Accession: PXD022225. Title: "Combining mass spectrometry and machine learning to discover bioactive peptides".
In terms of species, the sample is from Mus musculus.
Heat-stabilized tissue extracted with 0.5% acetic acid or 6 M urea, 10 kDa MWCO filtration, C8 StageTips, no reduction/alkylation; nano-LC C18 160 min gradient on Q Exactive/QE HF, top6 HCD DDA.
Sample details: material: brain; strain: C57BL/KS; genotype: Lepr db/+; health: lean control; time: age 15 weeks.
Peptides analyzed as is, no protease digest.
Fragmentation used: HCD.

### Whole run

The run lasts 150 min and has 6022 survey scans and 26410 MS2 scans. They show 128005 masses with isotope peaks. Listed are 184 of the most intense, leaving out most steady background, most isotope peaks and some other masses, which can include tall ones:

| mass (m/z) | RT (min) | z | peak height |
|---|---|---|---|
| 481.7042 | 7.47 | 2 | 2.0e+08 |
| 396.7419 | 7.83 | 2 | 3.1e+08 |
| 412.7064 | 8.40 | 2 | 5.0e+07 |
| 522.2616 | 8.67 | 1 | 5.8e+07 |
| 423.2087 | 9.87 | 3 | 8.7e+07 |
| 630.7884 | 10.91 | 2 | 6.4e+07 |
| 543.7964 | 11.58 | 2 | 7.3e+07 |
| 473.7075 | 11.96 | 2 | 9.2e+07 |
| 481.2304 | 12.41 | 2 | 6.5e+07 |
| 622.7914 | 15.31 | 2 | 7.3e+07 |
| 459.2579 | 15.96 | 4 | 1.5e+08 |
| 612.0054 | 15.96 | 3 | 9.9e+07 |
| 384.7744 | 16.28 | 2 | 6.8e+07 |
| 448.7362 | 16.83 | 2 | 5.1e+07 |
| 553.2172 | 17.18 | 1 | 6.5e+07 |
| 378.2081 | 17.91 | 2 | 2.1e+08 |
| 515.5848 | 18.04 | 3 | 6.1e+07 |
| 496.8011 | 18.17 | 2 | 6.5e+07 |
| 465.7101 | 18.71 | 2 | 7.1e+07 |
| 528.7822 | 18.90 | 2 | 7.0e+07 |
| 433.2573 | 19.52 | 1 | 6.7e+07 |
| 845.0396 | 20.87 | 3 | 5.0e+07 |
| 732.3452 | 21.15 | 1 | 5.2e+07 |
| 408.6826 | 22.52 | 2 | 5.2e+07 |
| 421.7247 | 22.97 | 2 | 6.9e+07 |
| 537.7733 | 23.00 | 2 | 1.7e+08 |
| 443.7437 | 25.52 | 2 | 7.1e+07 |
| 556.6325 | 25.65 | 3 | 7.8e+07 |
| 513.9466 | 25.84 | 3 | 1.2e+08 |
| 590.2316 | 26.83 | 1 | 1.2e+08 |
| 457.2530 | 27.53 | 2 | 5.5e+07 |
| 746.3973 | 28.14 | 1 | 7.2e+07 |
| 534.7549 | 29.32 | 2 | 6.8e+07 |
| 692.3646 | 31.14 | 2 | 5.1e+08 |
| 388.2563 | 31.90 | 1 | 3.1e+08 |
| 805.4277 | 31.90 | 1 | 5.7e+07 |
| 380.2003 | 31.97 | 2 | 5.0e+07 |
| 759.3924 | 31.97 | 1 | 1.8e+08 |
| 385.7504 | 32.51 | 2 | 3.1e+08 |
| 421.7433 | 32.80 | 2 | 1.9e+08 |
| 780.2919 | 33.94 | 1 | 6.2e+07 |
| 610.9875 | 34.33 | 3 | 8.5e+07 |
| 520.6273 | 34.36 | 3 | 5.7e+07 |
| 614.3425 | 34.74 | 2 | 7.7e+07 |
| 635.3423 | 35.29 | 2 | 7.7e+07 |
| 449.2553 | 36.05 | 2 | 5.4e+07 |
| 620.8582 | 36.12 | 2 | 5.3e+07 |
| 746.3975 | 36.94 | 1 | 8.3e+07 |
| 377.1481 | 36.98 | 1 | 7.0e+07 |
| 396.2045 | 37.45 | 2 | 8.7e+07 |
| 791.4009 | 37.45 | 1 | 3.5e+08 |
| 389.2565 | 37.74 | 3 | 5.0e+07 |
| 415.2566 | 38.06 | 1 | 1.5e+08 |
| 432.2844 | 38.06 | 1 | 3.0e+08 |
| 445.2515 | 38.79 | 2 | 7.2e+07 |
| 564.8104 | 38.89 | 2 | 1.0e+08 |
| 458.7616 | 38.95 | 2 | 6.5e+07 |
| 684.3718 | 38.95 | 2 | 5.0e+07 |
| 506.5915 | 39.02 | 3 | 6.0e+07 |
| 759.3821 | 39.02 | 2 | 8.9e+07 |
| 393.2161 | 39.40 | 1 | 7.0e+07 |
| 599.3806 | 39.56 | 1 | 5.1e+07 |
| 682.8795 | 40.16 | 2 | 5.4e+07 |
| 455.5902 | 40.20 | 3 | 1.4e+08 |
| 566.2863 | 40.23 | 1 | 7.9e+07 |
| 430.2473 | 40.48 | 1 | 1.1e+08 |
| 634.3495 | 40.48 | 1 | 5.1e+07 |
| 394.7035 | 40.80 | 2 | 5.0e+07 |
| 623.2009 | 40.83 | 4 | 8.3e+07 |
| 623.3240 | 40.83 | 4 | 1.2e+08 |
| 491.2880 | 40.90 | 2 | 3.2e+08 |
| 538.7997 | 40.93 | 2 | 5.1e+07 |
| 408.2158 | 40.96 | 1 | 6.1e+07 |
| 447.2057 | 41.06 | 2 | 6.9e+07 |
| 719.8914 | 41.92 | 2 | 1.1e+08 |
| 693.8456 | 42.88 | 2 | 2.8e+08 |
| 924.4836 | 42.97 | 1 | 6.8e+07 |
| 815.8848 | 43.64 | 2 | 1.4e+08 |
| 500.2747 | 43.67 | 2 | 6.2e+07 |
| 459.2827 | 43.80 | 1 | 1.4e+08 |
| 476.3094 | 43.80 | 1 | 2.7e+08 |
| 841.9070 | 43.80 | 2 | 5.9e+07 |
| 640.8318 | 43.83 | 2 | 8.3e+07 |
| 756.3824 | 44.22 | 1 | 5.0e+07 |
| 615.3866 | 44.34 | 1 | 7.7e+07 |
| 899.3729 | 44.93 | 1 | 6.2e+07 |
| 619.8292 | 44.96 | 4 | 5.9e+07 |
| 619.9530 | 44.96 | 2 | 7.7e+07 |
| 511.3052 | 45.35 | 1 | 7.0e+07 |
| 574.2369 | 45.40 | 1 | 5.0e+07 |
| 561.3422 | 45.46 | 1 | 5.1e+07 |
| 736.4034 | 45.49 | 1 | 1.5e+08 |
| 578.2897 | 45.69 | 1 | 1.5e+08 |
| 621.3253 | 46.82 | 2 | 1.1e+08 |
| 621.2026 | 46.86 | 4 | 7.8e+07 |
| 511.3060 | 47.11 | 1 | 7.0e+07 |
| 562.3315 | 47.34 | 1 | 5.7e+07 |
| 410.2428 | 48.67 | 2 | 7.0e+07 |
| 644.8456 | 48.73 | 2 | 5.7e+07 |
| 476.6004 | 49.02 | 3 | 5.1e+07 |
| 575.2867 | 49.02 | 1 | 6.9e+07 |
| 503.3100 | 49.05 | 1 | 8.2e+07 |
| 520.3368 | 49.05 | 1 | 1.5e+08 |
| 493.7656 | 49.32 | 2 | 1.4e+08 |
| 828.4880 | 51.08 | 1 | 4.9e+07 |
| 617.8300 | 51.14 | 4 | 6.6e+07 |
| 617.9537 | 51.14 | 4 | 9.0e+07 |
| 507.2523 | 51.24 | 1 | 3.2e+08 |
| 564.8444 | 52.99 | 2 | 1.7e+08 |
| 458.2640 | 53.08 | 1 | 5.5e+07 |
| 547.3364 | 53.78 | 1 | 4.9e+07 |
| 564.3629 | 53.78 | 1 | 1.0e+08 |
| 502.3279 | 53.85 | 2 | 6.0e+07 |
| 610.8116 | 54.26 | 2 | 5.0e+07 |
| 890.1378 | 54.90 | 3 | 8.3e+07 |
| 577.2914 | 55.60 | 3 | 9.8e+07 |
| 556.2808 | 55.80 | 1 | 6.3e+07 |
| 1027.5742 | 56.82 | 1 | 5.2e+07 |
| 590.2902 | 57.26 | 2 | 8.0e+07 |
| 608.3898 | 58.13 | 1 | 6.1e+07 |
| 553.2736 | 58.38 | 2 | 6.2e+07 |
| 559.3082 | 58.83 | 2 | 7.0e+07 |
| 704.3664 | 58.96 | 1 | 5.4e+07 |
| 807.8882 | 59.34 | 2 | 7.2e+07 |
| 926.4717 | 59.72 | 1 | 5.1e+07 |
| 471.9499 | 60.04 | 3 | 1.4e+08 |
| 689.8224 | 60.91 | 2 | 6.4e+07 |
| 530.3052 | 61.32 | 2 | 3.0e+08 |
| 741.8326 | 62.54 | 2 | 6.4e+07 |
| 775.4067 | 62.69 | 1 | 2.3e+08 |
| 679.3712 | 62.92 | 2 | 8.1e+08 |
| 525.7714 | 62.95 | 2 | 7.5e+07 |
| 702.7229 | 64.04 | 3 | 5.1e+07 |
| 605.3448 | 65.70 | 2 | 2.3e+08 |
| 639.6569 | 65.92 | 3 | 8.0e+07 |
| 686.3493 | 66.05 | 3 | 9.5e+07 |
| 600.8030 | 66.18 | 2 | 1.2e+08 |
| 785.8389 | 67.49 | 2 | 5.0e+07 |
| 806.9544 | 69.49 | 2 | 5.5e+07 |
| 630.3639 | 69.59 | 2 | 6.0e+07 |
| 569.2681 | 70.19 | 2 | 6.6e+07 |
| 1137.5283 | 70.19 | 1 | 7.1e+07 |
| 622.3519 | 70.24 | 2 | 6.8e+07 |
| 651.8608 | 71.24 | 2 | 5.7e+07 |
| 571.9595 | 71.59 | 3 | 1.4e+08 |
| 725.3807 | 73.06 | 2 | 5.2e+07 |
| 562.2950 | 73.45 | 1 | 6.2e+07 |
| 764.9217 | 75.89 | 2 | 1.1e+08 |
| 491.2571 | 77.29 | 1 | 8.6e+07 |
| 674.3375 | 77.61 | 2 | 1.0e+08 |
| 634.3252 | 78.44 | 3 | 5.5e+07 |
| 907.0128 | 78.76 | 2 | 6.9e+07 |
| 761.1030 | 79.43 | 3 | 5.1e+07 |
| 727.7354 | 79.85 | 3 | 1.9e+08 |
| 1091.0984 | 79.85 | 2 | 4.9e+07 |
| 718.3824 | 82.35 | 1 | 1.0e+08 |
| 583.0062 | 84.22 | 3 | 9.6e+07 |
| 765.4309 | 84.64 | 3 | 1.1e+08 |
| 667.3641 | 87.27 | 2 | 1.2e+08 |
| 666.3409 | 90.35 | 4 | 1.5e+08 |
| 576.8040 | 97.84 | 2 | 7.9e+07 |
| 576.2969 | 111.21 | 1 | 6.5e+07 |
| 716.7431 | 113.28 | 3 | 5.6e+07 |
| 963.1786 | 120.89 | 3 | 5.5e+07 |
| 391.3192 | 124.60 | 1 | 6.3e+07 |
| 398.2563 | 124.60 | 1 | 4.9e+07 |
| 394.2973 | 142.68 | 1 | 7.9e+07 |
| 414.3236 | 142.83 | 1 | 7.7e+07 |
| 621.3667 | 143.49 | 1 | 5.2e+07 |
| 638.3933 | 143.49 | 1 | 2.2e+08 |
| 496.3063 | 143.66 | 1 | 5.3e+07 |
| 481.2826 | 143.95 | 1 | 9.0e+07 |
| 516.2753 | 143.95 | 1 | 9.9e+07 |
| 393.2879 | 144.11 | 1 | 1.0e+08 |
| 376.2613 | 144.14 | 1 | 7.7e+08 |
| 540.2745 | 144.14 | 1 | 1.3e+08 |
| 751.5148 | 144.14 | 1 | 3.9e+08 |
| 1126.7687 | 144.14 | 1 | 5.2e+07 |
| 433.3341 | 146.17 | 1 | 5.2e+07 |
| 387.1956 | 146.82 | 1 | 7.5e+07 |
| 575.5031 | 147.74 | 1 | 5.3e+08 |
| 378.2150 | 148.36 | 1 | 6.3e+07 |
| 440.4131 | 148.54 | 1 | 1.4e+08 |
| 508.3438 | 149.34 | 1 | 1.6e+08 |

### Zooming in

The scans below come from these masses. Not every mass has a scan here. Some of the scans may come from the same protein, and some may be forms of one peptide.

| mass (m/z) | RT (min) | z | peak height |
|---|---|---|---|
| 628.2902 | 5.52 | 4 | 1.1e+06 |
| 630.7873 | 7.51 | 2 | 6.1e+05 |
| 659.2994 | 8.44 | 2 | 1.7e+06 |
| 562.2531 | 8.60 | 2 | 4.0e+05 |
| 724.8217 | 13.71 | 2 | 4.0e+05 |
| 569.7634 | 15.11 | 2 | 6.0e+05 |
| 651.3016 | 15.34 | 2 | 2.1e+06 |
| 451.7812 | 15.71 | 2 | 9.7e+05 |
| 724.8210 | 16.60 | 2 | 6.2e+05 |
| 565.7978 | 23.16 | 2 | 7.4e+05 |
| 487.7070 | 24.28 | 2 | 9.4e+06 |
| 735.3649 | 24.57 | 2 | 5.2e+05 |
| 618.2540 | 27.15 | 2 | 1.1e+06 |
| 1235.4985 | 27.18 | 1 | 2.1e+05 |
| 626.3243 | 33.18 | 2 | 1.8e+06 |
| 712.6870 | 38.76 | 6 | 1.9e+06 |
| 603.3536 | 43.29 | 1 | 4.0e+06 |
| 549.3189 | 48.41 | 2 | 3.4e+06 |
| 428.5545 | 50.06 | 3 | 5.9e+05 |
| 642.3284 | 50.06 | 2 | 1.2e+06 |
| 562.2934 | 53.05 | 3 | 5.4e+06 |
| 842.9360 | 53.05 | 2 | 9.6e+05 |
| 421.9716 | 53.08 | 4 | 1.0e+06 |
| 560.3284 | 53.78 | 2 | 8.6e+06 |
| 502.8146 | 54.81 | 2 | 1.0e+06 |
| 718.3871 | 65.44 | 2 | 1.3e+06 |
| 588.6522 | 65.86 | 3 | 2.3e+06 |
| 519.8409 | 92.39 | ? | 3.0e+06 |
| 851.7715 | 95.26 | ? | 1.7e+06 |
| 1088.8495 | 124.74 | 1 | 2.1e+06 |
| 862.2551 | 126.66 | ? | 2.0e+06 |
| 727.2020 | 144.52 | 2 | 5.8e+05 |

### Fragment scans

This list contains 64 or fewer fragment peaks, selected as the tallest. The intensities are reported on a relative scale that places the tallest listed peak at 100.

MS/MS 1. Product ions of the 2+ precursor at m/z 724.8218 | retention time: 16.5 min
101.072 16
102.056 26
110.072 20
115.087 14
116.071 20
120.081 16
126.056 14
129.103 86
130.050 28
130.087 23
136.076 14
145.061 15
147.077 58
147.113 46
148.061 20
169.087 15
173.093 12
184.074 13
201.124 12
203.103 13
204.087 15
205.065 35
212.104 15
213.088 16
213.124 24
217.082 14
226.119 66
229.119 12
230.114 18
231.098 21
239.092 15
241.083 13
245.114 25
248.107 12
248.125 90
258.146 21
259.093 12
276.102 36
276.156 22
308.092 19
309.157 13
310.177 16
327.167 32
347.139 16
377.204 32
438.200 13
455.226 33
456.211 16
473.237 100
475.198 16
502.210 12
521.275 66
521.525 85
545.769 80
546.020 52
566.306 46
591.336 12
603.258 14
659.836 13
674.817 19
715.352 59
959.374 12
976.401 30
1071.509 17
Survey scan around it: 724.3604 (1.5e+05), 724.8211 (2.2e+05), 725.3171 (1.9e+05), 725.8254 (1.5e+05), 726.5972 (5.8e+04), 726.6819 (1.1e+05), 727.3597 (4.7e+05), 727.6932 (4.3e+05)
Fragment matches: y4 at 473.24, y2 at 248.13, y1 at 147.08, b3 at 276.10, b2 at 205.07, y4-H2O at 455.23, int PQT at 327.17, b10 at 976.40, y1-NH3 at 130.05, y2-NH3 at 231.10, y2-H2O at 230.11, b5 at 475.20, imm. Q at 101.07, y4-NH3 at 456.21, b4 at 347.14, b3-CH4SO at 212.10, b7 at 603.26, int PQT-H2O at 309.16, b10-NH3 at 959.37, a3 at 248.11
Plausible peptides: {"M(+15.99)GAAQGAMNQPQTQ": 0.99}

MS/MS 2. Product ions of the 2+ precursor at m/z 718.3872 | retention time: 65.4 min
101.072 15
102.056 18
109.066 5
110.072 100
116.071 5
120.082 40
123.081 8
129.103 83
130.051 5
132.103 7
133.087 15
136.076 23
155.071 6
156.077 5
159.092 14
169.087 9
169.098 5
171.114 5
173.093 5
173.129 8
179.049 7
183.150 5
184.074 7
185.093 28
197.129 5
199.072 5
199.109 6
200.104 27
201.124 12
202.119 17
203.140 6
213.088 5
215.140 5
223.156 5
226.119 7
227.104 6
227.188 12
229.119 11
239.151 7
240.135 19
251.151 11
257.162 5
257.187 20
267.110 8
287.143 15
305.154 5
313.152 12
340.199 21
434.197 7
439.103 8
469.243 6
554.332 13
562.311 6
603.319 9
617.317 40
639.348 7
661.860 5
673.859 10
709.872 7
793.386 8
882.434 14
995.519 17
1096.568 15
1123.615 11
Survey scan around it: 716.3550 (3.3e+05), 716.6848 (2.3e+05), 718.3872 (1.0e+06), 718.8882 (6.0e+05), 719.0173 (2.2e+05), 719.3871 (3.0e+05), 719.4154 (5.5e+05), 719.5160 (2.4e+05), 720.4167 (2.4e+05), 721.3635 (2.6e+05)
Fragment matches: imm. H at 110.07, b11^2 at 617.32, b2 at 185.09, y3 at 340.20, imm. E at 102.06, y9 at 995.52, imm. Q at 101.07, b10 at 1096.57, y8 at 882.43, b5 at 554.33, b3 at 313.15, y10 at 1123.62, b12^2 at 673.86, y6 at 639.35, parent-NH3^2 at 709.87, y2 at 203.14, y10^2 at 562.31, y4 at 469.24, y12^2 at 661.86
Plausible peptides: {"(+42.01)-AAQKINEGLEHLA": 0.99}

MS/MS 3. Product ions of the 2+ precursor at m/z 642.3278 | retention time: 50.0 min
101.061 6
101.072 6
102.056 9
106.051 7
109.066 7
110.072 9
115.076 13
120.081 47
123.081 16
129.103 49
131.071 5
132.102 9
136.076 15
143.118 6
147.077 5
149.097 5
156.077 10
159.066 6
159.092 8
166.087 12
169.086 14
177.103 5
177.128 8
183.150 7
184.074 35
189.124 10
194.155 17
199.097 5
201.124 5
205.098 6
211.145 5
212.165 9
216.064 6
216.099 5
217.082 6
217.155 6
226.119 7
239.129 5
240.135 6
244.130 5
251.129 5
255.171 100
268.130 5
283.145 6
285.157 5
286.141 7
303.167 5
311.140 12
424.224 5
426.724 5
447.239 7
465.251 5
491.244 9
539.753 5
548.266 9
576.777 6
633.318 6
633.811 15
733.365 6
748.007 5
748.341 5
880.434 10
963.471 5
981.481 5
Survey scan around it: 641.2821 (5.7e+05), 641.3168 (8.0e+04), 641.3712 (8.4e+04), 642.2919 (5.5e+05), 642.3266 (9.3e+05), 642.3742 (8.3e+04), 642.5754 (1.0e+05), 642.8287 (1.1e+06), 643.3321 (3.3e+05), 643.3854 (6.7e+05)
Fragment matches: imm. F at 120.08, parent-NH3^2 at 633.81, y2 at 189.12, b7 at 880.43, b9^2 at 548.27, b8^2 at 491.24, y1 at 132.10, imm. E at 102.06, b2-H2O at 226.12, y3-NH3 at 286.14, parent-H2O^2 at 633.32, b10^2 at 576.78, b6 at 733.37, b8-H2O at 963.47, b2 at 244.13, y3-H2O at 285.16, b9-NH3^2 at 539.75, y3 at 303.17, b8 at 981.48
Plausible peptides: {"KDREGFFTNGL": 0.99}

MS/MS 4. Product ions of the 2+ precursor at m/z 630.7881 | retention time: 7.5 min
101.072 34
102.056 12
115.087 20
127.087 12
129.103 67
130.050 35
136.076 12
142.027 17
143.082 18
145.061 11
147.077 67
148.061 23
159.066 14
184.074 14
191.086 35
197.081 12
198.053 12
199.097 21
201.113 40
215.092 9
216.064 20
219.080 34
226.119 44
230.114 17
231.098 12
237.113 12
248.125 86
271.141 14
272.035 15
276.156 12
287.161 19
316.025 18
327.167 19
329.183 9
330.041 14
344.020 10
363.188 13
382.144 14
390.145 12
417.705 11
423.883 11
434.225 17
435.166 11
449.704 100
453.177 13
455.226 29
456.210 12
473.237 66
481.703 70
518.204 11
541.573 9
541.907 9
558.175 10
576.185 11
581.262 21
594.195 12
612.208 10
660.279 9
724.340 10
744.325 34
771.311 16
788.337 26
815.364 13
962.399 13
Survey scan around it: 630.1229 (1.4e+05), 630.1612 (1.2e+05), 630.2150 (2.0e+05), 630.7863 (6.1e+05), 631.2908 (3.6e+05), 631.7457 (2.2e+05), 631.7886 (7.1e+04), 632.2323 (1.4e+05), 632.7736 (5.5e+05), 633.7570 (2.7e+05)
Against scan 1, this peptide measures about 188.07 Da lighter. The peaks in common include that scan's y1, y2 and y4. Moved by the same mass: that scan's b10 to 788.34 (b8 here).
Fragment matches: y2 at 248.13, y1 at 147.08, y4 at 473.24, y1-NH3 at 130.05, imm. Q at 101.07, y4-H2O at 455.23, b8 at 788.34, a2 at 115.09, int PQT at 327.17, b2 at 143.08, y2-H2O at 230.11, b8-NH3 at 771.31, b3 at 271.14, int M(+15.99)NQ at 390.15, y2-NH3 at 231.10, y4-NH3 at 456.21, b8-CH4SO at 724.34, b7 at 660.28
Plausible peptides: {"AAQGAM(+15.99)NQPQTQ": 0.99}

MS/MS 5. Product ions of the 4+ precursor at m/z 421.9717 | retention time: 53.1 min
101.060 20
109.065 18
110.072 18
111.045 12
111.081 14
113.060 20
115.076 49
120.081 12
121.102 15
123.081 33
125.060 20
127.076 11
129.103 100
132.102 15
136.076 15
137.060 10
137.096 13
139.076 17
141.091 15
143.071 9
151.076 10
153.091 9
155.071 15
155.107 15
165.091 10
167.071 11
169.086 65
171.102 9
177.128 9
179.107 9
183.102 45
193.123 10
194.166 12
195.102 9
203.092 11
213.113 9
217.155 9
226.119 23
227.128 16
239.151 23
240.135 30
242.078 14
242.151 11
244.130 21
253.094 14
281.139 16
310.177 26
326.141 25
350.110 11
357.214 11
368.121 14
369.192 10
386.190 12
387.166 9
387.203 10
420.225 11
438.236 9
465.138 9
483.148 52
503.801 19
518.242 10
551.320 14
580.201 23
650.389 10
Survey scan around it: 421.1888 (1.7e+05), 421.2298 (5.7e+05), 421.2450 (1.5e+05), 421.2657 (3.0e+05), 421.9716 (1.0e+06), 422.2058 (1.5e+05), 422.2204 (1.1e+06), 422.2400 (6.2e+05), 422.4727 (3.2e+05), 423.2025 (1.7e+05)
Fragment matches: b4 at 483.15, y2 at 310.18, b5 at 580.20, y8^2 at 503.80, imm. H at 110.07, imm. Y at 136.08, y4 at 551.32, b4^2 at 242.08, b3 at 368.12, y3-H2O at 420.23, int DKI at 357.21, b3-H2O at 350.11, b9^2 at 518.24, y5 at 650.39, y3 at 438.24, b4-H2O at 465.14
Plausible peptides: {"DDHDPVDKIVLQKY": 0.98}

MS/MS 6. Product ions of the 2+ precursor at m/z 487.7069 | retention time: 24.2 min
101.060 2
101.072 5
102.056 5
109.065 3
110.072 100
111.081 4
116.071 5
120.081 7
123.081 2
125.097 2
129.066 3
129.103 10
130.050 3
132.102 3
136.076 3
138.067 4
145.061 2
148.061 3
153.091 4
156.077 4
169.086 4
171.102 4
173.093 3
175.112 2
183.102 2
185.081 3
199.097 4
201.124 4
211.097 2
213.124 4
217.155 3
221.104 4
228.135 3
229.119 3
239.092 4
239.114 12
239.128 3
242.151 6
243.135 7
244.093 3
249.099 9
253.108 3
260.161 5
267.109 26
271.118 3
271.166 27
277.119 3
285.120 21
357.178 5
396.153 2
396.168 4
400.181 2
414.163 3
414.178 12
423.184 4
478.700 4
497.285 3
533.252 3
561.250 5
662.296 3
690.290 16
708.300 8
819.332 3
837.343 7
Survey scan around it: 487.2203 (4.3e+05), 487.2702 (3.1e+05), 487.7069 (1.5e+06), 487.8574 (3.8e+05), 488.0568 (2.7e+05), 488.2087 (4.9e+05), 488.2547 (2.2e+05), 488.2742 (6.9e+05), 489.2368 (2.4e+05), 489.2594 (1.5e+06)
Fragment matches: -
Plausible peptides: no peptide assigned

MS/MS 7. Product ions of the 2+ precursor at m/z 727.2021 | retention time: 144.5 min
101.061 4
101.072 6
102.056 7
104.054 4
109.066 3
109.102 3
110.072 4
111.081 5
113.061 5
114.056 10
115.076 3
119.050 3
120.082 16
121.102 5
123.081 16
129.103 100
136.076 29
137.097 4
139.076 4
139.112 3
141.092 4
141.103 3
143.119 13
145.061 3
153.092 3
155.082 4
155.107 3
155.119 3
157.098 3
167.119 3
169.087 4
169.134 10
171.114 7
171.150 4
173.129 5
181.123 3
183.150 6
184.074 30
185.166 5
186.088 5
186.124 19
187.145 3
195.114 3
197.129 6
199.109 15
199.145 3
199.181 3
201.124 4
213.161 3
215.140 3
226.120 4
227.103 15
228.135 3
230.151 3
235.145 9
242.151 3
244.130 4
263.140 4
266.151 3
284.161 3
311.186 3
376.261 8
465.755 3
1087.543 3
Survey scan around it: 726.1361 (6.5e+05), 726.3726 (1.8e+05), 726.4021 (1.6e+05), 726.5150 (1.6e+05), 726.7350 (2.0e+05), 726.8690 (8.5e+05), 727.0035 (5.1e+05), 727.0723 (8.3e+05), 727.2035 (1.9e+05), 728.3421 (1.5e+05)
Fragment matches: -
Plausible peptides: no reliable match

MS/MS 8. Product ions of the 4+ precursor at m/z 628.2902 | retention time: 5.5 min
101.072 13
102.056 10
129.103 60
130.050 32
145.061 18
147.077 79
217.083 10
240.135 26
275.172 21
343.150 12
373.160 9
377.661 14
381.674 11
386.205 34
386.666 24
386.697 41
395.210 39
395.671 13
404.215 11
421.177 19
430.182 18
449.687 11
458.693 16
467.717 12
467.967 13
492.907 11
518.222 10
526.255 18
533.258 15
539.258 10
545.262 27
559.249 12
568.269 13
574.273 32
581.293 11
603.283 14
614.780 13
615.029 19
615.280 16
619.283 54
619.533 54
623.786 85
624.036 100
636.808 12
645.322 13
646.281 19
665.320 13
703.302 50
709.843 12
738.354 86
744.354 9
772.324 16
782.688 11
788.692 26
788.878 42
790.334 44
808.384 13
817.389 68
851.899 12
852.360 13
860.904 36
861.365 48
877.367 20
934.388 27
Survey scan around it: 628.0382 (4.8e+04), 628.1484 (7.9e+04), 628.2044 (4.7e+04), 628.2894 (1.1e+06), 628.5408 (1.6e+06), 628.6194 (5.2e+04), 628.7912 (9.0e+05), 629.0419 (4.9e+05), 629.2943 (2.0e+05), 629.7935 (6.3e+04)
Fragment matches: parent-NH3^4 at 624.04, y12^2 at 738.35, parent-H2O^4 at 623.79, y1 at 147.08, y14^2 at 817.39, b7 at 703.30, b17^2 at 861.37, b8 at 790.33, y13^2 at 788.88, y6-NH3^2 at 386.70, y6^2 at 395.21, y15^2 at 860.90, y3-H2O at 386.21, y15^3 at 574.27, y1-NH3 at 130.05, b10 at 934.39, y14^3 at 545.26, b22^3 at 788.69, b8-H2O^2 at 386.67, y2 at 275.17, b9 at 877.37, b6 at 646.28, y13^3 at 526.26, int GS at 145.06, b9-H2O^2 at 430.18, b8-H2O at 772.32, b10-H2O^2 at 458.69, y4 at 533.26, y16^3 at 603.28, imm. Q at 101.07, b17-H2O^2 at 852.36, y10^2 at 645.32, b8^2 at 395.67, y11^2 at 709.84, b7-H2O^2 at 343.15, y10-NH3^2 at 636.81, y15-H2O^2 at 851.90, b5 at 559.25, y3 at 404.22, y9^2 at 581.29, b2 at 217.08, b11^2 at 518.22, imm. E at 102.06
Plausible peptides: {"SEREGSGSSGTGEQKEDQKEEKQ": 0.99}

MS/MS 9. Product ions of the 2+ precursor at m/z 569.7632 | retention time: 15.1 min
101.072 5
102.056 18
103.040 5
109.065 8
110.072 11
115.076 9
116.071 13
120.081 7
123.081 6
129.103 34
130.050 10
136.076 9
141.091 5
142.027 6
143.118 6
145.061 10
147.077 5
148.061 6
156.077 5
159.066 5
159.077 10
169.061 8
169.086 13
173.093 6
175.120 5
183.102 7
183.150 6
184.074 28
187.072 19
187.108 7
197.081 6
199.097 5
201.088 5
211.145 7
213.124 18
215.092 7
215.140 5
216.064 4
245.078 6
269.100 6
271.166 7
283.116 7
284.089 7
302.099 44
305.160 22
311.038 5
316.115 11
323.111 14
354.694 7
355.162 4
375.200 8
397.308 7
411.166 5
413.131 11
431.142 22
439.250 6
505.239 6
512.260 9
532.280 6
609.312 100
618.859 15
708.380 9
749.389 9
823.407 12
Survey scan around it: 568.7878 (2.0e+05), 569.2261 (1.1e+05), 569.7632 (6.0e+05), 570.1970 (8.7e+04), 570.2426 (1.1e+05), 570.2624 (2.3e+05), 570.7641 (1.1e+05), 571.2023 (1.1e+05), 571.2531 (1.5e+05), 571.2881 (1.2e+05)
Fragment matches: y5 at 609.31, int GED at 302.10, b4 at 431.14, y5^2 at 305.16, b2 at 187.07, a1 at 102.06, y7 at 823.41, b4-H2O at 413.13, imm. H at 110.07, b3 at 316.12, b1 at 130.05, a2 at 159.08, y6 at 708.38, y4 at 512.26, b2-H2O at 169.06, y3 at 375.20, y6^2 at 354.69, int GED-H2O at 284.09, y1 at 148.06, int ED at 245.08, y9^2 at 505.24, y2-H2O at 201.09
Plausible peptides: {"(+42.01)-SGEDVPHRAE": 0.99}

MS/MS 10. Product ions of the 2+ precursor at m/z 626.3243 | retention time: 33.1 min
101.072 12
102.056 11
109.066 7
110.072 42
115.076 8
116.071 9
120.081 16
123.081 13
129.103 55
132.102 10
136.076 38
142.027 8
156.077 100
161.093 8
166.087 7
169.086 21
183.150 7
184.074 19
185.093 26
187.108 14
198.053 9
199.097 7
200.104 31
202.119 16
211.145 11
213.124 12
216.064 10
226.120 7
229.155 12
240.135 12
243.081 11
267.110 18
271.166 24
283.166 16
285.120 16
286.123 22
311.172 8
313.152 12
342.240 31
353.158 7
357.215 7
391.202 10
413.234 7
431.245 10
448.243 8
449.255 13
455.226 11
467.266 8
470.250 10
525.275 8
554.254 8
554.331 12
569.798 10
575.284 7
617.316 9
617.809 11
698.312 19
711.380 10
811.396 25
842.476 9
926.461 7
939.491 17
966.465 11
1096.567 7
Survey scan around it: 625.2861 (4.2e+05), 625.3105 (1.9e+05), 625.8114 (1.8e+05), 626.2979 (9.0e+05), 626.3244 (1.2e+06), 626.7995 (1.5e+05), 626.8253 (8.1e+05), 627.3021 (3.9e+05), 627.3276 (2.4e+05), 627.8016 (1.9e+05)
Relative to scan 2, the neutral mass is about 184.13 Da lighter. Shared peaks include that scan's b2, b3, b5 and b10. Moved by the same mass: that scan's y3 to 156.08 (y1 here), y4 to 285.12 (y2 here), y6 to 455.23 (y4 here), y8 to 698.31 (y6 here), y9 to 811.40 (y7 here).
Fragment matches: y1 at 156.08, imm. H at 110.07, b2 at 185.09, y7 at 811.40, y6 at 698.31, y2-H2O at 267.11, y8 at 939.49, y2 at 285.12, imm. Q at 101.07, b3 at 313.15, b5 at 554.33, y4 at 455.23, imm. E at 102.06, parent-NH3^2 at 617.81, y10^2 at 569.80, y8^2 at 470.25, parent-H2O^2 at 617.32, y9-H2O^2 at 525.28, b10 at 1096.57
Plausible peptides: {"(+42.01)-AAQKINEGLEH": 0.99}

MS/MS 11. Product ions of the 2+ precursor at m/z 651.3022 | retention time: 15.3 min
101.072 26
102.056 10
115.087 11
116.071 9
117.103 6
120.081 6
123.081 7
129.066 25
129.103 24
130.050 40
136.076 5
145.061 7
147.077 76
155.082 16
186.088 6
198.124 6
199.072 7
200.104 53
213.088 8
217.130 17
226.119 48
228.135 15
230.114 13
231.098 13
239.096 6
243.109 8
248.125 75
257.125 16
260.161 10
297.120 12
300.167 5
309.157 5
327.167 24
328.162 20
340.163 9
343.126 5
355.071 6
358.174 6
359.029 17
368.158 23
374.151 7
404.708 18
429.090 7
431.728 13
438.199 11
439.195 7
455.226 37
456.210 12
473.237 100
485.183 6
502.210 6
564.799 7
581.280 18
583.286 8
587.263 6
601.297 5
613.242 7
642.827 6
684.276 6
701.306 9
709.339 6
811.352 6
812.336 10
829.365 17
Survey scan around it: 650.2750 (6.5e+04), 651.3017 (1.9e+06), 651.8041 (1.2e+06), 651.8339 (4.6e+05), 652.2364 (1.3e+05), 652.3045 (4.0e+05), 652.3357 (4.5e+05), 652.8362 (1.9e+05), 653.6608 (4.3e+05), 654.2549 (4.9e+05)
Against scan 4, this peptide measures about 41.03 Da heavier. The peaks in common include that scan's y1, y2 and y4. Moved by the same mass: scan 4's b7 to 701.31 (b8 here), b8 to 829.37 (b9 here).
Fragment matches: y4 at 473.24, y1 at 147.08, y2 at 248.13, b3 at 200.10, int QP at 226.12, y1-NH3 at 130.05, y4-H2O at 455.23, a2 at 101.07, b2 at 129.07, int PQT at 327.17, b5-NH3 at 368.16, b4 at 328.16, b9 at 829.37, int AQG at 257.13, y2-H2O at 230.11, y2-NH3 at 231.10, y4-NH3 at 456.21, b9-NH3 at 812.34, int NQP at 340.16, b8 at 701.31, y5-H2O at 583.29, int NQ at 243.11, b6-NH3 at 439.20, int MNQ at 374.15, b7 at 587.26, b8-NH3 at 684.28, int QP-CO at 198.12, int QG at 186.09, b9-H2O at 811.35, y3-H2O at 358.17, int PQT-H2O at 309.16, a4 at 300.17, y5 at 601.30
Plausible peptides: {"GAAQGAMNQPQTQ": 0.99}

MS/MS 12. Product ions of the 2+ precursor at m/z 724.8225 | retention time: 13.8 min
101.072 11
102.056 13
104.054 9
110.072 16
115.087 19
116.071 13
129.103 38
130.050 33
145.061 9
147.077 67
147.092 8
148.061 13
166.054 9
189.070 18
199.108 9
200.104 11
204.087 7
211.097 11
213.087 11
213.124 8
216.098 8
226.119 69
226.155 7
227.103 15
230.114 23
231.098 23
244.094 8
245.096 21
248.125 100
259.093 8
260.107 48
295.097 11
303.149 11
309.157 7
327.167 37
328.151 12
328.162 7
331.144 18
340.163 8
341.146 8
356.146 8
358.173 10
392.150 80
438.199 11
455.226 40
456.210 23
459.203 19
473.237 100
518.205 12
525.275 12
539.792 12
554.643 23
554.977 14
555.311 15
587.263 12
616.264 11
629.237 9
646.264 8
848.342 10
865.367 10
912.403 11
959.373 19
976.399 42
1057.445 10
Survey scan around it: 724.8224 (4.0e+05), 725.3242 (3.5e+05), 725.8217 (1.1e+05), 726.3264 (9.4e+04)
Same precursor as scan 1, but 3 min earlier. A modification may sit on another residue here, which would move the fragments between the two sites. Recurring here: scan 1's b10, y1, y2 and y4.
Fragment matches: y4 at 473.24, y2 at 248.13, int QP at 226.12, y1 at 147.08, b3 at 260.11, b10 at 976.40, y4-H2O at 455.23, int PQT at 327.17, y1-NH3 at 130.05, y2-H2O at 230.11, y4-NH3 at 456.21, y2-NH3 at 231.10, b10-NH3 at 959.37, b5 at 459.20, b2 at 189.07, b4 at 331.14, b7 at 587.26, imm. Q at 101.07, a4 at 303.15, int AQ at 200.10, b10-CH4SO at 912.40, b9 at 848.34, y3-H2O at 358.17, imm. M at 104.05, int NQP at 340.16, int GAAQ at 328.16, int PQT-H2O at 309.16
Plausible peptides: {"MGAAQGAM(+15.99)NQPQTQ": 0.99}

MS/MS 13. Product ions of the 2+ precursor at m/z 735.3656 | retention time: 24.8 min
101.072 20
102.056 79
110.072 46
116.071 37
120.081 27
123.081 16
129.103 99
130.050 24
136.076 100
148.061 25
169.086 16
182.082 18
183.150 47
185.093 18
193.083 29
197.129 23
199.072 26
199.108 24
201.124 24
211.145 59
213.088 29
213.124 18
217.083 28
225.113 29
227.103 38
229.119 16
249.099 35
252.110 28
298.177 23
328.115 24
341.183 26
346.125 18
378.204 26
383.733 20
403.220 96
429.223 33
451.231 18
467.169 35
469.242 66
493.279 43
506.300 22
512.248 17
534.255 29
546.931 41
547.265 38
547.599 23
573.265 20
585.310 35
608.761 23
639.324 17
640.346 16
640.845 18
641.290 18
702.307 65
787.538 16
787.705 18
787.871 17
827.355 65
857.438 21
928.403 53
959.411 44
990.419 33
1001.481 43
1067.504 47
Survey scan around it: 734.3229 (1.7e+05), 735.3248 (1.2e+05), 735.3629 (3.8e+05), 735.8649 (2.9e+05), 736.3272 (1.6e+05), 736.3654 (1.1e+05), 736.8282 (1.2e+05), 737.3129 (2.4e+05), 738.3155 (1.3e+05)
Fragment matches: y4 at 403.22, b4 at 469.24, b10 at 1067.50, y10 at 1001.48, b10^2 at 534.26, b2 at 213.09, y2 at 193.08, b3 at 341.18, imm. Q at 101.07, a2 at 185.09, b4-H2O at 451.23, b12^2 at 639.32
Plausible peptides: {"PDKQPPDTSTPLSS": 0.90}

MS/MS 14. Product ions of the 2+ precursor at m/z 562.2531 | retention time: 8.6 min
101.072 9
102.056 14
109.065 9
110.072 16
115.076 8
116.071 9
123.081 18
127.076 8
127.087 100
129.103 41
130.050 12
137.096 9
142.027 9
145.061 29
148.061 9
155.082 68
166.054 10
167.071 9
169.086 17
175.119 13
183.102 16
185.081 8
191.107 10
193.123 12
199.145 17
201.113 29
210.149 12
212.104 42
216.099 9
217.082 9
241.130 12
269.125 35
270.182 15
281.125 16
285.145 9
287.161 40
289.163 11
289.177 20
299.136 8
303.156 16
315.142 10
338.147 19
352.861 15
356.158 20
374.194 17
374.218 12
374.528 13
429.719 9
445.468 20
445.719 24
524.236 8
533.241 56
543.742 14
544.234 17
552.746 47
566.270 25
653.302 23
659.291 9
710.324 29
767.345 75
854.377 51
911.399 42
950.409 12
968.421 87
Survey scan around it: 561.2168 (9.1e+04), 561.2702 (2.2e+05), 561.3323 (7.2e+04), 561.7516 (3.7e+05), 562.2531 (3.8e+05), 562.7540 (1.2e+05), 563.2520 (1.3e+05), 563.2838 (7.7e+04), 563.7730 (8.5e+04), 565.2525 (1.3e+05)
Fragment matches: b12 at 968.42, b9 at 767.35, b10 at 854.38, b11 at 911.40, y8 at 710.32, y7 at 653.30, imm. H at 110.07, b12-H2O at 950.41, a1 at 101.07, int PSGG at 299.14
Plausible peptides: {"QNGGGGQAPSGGH": 0.30, "something unlisted": 0.70}

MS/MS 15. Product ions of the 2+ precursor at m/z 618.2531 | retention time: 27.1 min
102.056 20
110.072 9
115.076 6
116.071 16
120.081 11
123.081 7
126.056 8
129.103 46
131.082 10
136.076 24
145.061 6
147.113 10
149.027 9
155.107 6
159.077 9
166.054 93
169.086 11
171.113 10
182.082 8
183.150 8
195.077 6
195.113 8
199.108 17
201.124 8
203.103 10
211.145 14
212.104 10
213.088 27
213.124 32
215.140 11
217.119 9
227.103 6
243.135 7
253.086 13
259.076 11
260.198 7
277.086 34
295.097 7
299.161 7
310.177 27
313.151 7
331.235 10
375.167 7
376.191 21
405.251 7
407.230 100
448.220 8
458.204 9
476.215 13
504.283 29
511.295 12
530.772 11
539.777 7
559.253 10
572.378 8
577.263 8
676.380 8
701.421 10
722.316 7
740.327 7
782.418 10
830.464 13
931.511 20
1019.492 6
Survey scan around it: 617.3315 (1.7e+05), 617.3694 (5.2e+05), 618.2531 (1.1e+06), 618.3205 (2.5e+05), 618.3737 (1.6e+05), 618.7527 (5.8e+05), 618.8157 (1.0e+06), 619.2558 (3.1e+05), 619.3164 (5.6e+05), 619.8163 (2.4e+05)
Fragment matches: y1 at 166.05, y2-H2O at 277.09, imm. Y at 136.08, imm. E at 102.06, b2 at 199.11, b4 at 476.22, a2 at 171.11, b5-H2O at 559.25, b4-H2O at 458.20, b5 at 577.26, a4 at 448.22, y2 at 295.10, b6-H2O at 722.32, b6 at 740.33, int PNY at 375.17, b3 at 313.15
Plausible peptides: {"TPNYTYSNEM(+15.99)": 0.99}

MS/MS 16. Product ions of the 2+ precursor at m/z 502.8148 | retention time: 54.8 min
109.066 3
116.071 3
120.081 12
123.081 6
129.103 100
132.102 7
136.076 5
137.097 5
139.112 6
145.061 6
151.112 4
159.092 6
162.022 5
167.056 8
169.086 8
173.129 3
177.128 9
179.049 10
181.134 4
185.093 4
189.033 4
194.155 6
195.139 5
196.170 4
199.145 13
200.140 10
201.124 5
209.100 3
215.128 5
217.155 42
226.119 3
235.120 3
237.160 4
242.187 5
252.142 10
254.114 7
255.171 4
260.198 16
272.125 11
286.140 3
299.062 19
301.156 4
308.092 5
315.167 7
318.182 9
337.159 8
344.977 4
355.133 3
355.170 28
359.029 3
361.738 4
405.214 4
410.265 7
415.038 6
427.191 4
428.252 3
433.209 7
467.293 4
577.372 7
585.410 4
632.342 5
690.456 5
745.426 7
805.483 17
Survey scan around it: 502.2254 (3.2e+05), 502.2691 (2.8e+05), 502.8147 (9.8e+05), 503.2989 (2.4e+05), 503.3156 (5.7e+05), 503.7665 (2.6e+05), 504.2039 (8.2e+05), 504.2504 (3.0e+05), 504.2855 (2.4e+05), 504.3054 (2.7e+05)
Fragment matches: y7 at 805.48, y2 at 260.20, imm. F at 120.08, b2 at 200.14, b3 at 315.17, y1 at 132.10, b7 at 745.43, y5 at 577.37, y2-H2O at 242.19, y6 at 690.46, b6 at 632.34, y8^2 at 467.29, b4 at 428.25
Plausible peptides: {"AKDIGFIKL": 0.99}

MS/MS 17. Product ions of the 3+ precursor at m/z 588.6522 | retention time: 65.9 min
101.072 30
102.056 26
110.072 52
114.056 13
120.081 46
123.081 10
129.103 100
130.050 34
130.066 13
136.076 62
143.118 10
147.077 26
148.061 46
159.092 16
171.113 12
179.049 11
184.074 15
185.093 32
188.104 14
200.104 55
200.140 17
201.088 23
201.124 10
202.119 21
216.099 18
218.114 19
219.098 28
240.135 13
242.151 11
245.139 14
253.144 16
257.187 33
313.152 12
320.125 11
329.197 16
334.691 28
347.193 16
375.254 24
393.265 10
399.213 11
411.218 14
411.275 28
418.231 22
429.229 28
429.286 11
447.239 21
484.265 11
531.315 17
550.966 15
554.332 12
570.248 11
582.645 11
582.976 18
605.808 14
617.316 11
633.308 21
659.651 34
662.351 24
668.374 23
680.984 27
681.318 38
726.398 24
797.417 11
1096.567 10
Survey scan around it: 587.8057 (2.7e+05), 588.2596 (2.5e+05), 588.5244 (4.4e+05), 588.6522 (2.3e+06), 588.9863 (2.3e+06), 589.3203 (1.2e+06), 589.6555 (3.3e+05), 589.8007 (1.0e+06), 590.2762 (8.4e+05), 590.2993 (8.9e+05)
Against scan 2, this peptide measures about 328.17 Da heavier. Recurring here: scan 2's b2, b3, b5, b10 and b11^2. Moved by the same mass, divided by the ion's charge: that scan's y2 to 531.32 (y5 here), y10^2 to 726.40 (y13^2 here).
Fragment matches: imm. H at 110.07, y1 at 148.06, y1-H2O at 130.05, b2 at 185.09, imm. Q at 101.07, y2 at 219.10, b6^2 at 334.69, imm. E at 102.06, y13^2 at 726.40, y12^2 at 662.35, y2-H2O at 201.09, b6 at 668.37, y4 at 418.23, y8-NH3^2 at 447.24, parent-NH3^3 at 582.98, y5 at 531.32, y3 at 347.19, y15^3 at 550.97, y11^2 at 605.81, b1 at 114.06, b5 at 554.33, b3 at 313.15, b9^2 at 484.27, b7 at 797.42, b11^2 at 617.32, b7^2 at 399.21, parent-H2O^3 at 582.65, b10 at 1096.57
Plausible peptides: {"(+42.01)-AAQKINEGLEHLAKAE": 0.99}

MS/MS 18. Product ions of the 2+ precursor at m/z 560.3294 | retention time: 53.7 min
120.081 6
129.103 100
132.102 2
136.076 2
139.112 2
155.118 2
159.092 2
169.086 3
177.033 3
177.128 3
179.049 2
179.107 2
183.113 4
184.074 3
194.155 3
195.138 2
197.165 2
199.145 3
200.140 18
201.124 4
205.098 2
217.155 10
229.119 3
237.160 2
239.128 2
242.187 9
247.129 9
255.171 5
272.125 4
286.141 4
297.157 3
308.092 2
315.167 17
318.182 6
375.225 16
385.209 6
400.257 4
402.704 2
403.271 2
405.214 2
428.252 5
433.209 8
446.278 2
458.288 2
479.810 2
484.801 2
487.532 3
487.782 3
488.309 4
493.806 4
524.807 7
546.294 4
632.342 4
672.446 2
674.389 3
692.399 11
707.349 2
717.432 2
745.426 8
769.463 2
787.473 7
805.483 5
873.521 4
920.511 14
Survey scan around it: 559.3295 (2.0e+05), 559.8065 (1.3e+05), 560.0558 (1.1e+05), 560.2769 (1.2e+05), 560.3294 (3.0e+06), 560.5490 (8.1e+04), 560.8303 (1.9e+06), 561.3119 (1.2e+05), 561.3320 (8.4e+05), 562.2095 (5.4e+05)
Compared with scan 16, the neutral mass is about 115.03 Da heavier. Shared peaks include that scan's b2, b3, b4, b6 and b7. Shifted by that mass: that scan's y1 to 247.13 (y2 here), y2 to 375.23 (y3 here), y5 to 692.40 (y6 here), y6 to 805.48 (y7 here), y7 to 920.51 (y8 here).
Fragment matches: b2 at 200.14, b3 at 315.17, y3 at 375.23, y8 at 920.51, y6 at 692.40, y2 at 247.13, b7 at 745.43, int DIGF at 433.21, y7-H2O at 787.47, y9^2 at 524.81, imm. F at 120.08, int IGF at 318.18, y7 at 805.48, b4 at 428.25, y4 at 488.31, int DIG at 286.14, b6 at 632.34, a4 at 400.26, b9^2 at 493.81, b8 at 873.52, b2-NH3 at 183.11, y2-H2O at 229.12, b3-H2O at 297.16, y6-H2O at 674.39, a7 at 717.43, b9-H2O^2 at 484.80, int GFIK at 446.28
Plausible peptides: {"AKDIGFIKLD": 0.99}

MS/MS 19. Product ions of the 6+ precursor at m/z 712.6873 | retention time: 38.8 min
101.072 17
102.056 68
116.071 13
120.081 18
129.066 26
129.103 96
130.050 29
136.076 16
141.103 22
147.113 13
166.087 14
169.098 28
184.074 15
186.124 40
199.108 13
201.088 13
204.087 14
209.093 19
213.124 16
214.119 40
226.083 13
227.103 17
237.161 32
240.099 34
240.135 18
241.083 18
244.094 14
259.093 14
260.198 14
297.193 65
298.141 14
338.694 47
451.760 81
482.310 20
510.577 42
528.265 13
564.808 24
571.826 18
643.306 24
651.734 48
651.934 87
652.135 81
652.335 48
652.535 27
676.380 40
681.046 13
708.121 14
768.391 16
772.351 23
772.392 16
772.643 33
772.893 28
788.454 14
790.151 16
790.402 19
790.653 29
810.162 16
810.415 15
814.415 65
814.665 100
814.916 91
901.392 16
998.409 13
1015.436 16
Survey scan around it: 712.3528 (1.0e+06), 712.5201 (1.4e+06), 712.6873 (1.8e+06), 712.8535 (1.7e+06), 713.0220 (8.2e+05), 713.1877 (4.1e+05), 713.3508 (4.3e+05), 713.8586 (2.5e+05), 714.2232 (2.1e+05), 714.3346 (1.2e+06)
Fragment matches: -
Plausible peptides: none found

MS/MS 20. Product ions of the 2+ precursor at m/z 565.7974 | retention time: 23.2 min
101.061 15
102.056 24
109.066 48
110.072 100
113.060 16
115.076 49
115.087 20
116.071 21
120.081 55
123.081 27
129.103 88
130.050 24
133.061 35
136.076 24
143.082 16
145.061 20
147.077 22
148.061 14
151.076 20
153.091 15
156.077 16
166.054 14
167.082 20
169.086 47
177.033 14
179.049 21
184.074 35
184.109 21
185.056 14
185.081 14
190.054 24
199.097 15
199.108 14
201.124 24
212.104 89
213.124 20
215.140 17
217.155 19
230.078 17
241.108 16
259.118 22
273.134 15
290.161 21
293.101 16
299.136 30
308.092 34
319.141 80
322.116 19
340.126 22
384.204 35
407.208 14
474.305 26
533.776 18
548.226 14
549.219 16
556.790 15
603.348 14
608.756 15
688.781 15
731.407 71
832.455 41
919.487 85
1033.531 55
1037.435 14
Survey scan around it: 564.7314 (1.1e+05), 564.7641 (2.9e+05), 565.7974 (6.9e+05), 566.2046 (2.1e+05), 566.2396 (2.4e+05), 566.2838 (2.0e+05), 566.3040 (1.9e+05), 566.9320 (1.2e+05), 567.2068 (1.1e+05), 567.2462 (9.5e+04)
Fragment matches: b2 at 212.10, y9 at 919.49, y7 at 731.41, y10 at 1033.53, y8 at 832.46, b3 at 299.14, y4 at 474.31, imm. E at 102.06, a2 at 184.11, parent-H2O^2 at 556.79, y5 at 603.35
Plausible peptides: {"PNSTGAEIRSV": 0.99}

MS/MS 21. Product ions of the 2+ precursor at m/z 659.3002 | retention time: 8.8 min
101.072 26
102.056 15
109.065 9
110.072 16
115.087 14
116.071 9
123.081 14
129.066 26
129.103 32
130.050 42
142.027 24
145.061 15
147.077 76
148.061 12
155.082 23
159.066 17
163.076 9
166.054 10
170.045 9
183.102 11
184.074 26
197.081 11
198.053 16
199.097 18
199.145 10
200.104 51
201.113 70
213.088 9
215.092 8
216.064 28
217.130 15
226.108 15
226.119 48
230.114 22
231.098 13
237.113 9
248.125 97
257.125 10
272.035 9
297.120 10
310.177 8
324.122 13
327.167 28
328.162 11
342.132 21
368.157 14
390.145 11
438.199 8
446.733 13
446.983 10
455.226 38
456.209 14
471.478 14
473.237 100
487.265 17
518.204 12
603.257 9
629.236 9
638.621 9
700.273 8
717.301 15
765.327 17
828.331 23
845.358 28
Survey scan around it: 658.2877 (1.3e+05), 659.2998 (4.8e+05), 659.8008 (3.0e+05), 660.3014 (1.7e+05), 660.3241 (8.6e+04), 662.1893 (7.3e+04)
Relative to scan 11, this peptide measures about 16.00 Da heavier. Shared peaks include that scan's b2, b3, b4, y1, y2 and y4. Moved by the same mass: that scan's b7 to 603.26, b8 to 717.30, b9 to 845.36.
Fragment matches: y4 at 473.24, y2 at 248.13, y1 at 147.08, b3 at 200.10, int QP at 226.12, y1-NH3 at 130.05, y4-H2O at 455.23, b9 at 845.36, int PQT at 327.17, b2 at 129.07, a2 at 101.07, b9-NH3 at 828.33, y2-H2O at 230.11, b8 at 717.30, y4-NH3 at 456.21, b5-NH3 at 368.16, y2-NH3 at 231.10, b4 at 328.16, int M(+15.99)NQ at 390.15, int AQG at 257.13, b7 at 603.26, b8-NH3 at 700.27
Plausible peptides: {"GAAQGAM(+15.99)NQPQTQ": 0.99}

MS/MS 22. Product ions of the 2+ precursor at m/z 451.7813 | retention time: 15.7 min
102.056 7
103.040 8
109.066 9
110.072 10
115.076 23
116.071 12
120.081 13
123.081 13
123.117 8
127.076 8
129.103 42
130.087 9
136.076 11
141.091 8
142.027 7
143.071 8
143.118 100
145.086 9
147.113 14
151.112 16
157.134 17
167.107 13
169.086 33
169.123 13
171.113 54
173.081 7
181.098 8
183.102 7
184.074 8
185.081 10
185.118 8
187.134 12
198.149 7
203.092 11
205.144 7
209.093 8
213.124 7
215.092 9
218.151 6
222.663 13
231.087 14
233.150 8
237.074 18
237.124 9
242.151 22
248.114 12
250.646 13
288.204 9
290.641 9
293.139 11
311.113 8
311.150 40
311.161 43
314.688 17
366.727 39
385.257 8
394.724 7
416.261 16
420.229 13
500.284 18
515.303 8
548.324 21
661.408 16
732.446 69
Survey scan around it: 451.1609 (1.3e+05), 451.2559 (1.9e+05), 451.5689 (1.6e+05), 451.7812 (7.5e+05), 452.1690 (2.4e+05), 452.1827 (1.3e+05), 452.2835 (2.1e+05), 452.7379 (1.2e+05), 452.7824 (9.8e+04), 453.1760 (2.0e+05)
Fragment matches: -
Plausible peptides: no peptide assigned

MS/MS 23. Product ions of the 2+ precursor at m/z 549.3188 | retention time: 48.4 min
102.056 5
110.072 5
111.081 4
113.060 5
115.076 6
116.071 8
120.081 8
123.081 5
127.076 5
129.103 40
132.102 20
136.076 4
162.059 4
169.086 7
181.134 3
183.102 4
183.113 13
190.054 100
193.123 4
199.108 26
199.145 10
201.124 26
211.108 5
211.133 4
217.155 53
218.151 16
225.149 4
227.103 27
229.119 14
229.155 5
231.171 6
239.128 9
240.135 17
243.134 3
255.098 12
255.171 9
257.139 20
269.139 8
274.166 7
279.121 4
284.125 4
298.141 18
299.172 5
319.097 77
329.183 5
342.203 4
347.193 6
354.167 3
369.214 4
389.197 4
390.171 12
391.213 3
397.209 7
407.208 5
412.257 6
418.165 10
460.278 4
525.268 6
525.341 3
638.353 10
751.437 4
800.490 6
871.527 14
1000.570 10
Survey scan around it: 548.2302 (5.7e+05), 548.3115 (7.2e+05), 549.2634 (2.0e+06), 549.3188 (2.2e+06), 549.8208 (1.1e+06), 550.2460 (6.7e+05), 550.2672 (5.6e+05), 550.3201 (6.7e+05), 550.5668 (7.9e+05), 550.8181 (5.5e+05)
Fragment matches: b2 at 227.10, y2-NH3 at 201.12, a2 at 199.11, b3 at 298.14, y2 at 218.15, y8 at 871.53, b6 at 638.35, y9 at 1000.57, b4 at 397.21, b5 at 525.27, int AVQL at 412.26, y7 at 800.49, y3 at 347.19, imm. E at 102.06, int AVQ at 299.17, y3-H2O at 329.18, a4 at 369.21, y4 at 460.28, b7 at 751.44
Plausible peptides: {"PEAVQLIEKA": 0.99}

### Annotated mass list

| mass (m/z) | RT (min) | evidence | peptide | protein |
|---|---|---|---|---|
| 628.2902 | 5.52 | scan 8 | SEREGSGSSGTGEQKEDQKEEKQ | Hspa9 |
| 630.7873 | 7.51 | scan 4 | AAQGAM(+15.99)NQPQTQ | Scamp5 |
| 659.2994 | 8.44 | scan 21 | GAAQGAM(+15.99)NQPQTQ | Scamp5 |
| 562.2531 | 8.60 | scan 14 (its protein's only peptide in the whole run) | QNGGGGQAPSGGH (only a guess) | Znf608, if the peptide is right (rests on one peptide) |
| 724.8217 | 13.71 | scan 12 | MGAAQGAM(+15.99)NQPQTQ | Scamp5 |
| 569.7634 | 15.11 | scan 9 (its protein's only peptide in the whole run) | (+42.01)-SGEDVPHRAE | Psmd9 (rests on one peptide) |
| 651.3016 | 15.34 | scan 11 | GAAQGAMNQPQTQ | Scamp5 |
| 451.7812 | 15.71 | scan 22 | unassigned | - |
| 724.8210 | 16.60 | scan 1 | M(+15.99)GAAQGAMNQPQTQ | Scamp5 |
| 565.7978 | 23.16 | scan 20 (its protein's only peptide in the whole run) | PNSTGAEIRSV | Psmc2 (rests on one peptide) |
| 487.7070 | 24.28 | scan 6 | unassigned | - |
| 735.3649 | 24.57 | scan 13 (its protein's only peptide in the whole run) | PDKQPPDTSTPLSS | Dmac2 (rests on one peptide) |
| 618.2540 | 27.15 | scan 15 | TPNYTYSNEM(+15.99) | Scamp5 |
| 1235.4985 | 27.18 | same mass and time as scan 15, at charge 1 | TPNYTYSNEM(+15.99) | Scamp5 |
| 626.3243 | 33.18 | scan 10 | (+42.01)-AAQKINEGLEH | Napg |
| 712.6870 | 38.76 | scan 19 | unassigned | - |
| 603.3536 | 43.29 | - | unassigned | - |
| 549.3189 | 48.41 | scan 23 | PEAVQLIEKA | Napg |
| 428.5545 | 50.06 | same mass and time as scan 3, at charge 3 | KDREGFFTNGL | Pfn2 |
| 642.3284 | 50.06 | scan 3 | KDREGFFTNGL | Pfn2 |
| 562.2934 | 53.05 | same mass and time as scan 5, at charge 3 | DDHDPVDKIVLQKY | Hnrnpa2b1 |
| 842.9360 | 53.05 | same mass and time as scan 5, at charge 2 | DDHDPVDKIVLQKY | Hnrnpa2b1 |
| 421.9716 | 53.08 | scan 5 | DDHDPVDKIVLQKY | Hnrnpa2b1 |
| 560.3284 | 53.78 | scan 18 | AKDIGFIKLD | Rps29 |
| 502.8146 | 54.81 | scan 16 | AKDIGFIKL | Rps29 |
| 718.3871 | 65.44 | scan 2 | (+42.01)-AAQKINEGLEHLA | Napg |
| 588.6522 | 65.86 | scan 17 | (+42.01)-AAQKINEGLEHLAKAE | Napg |
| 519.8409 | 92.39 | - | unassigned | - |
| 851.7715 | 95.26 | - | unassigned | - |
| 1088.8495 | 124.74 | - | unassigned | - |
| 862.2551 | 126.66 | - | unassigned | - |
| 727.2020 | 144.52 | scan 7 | unassigned | - |

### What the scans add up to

- Scans 1, 4, 11, 12, 15 and 21: 4 peptides of Secretory carrier-associated membrane protein 5 (Scamp5, Q9JKD3). These scans cover residues 209-222 and 226-235 of its 235 residues.
- Scans 2, 10, 17 and 23: 4 peptides of Gamma-soluble NSF attachment protein (Napg, Q9CWZ7). These scans cover residues 2-17 and 92-101 of its 312 residues.
- Scans 16 and 18: 2 peptides of Small ribosomal subunit protein uS14 (Rps29, P62274). These scans cover residues 47-56 of its 56 residues.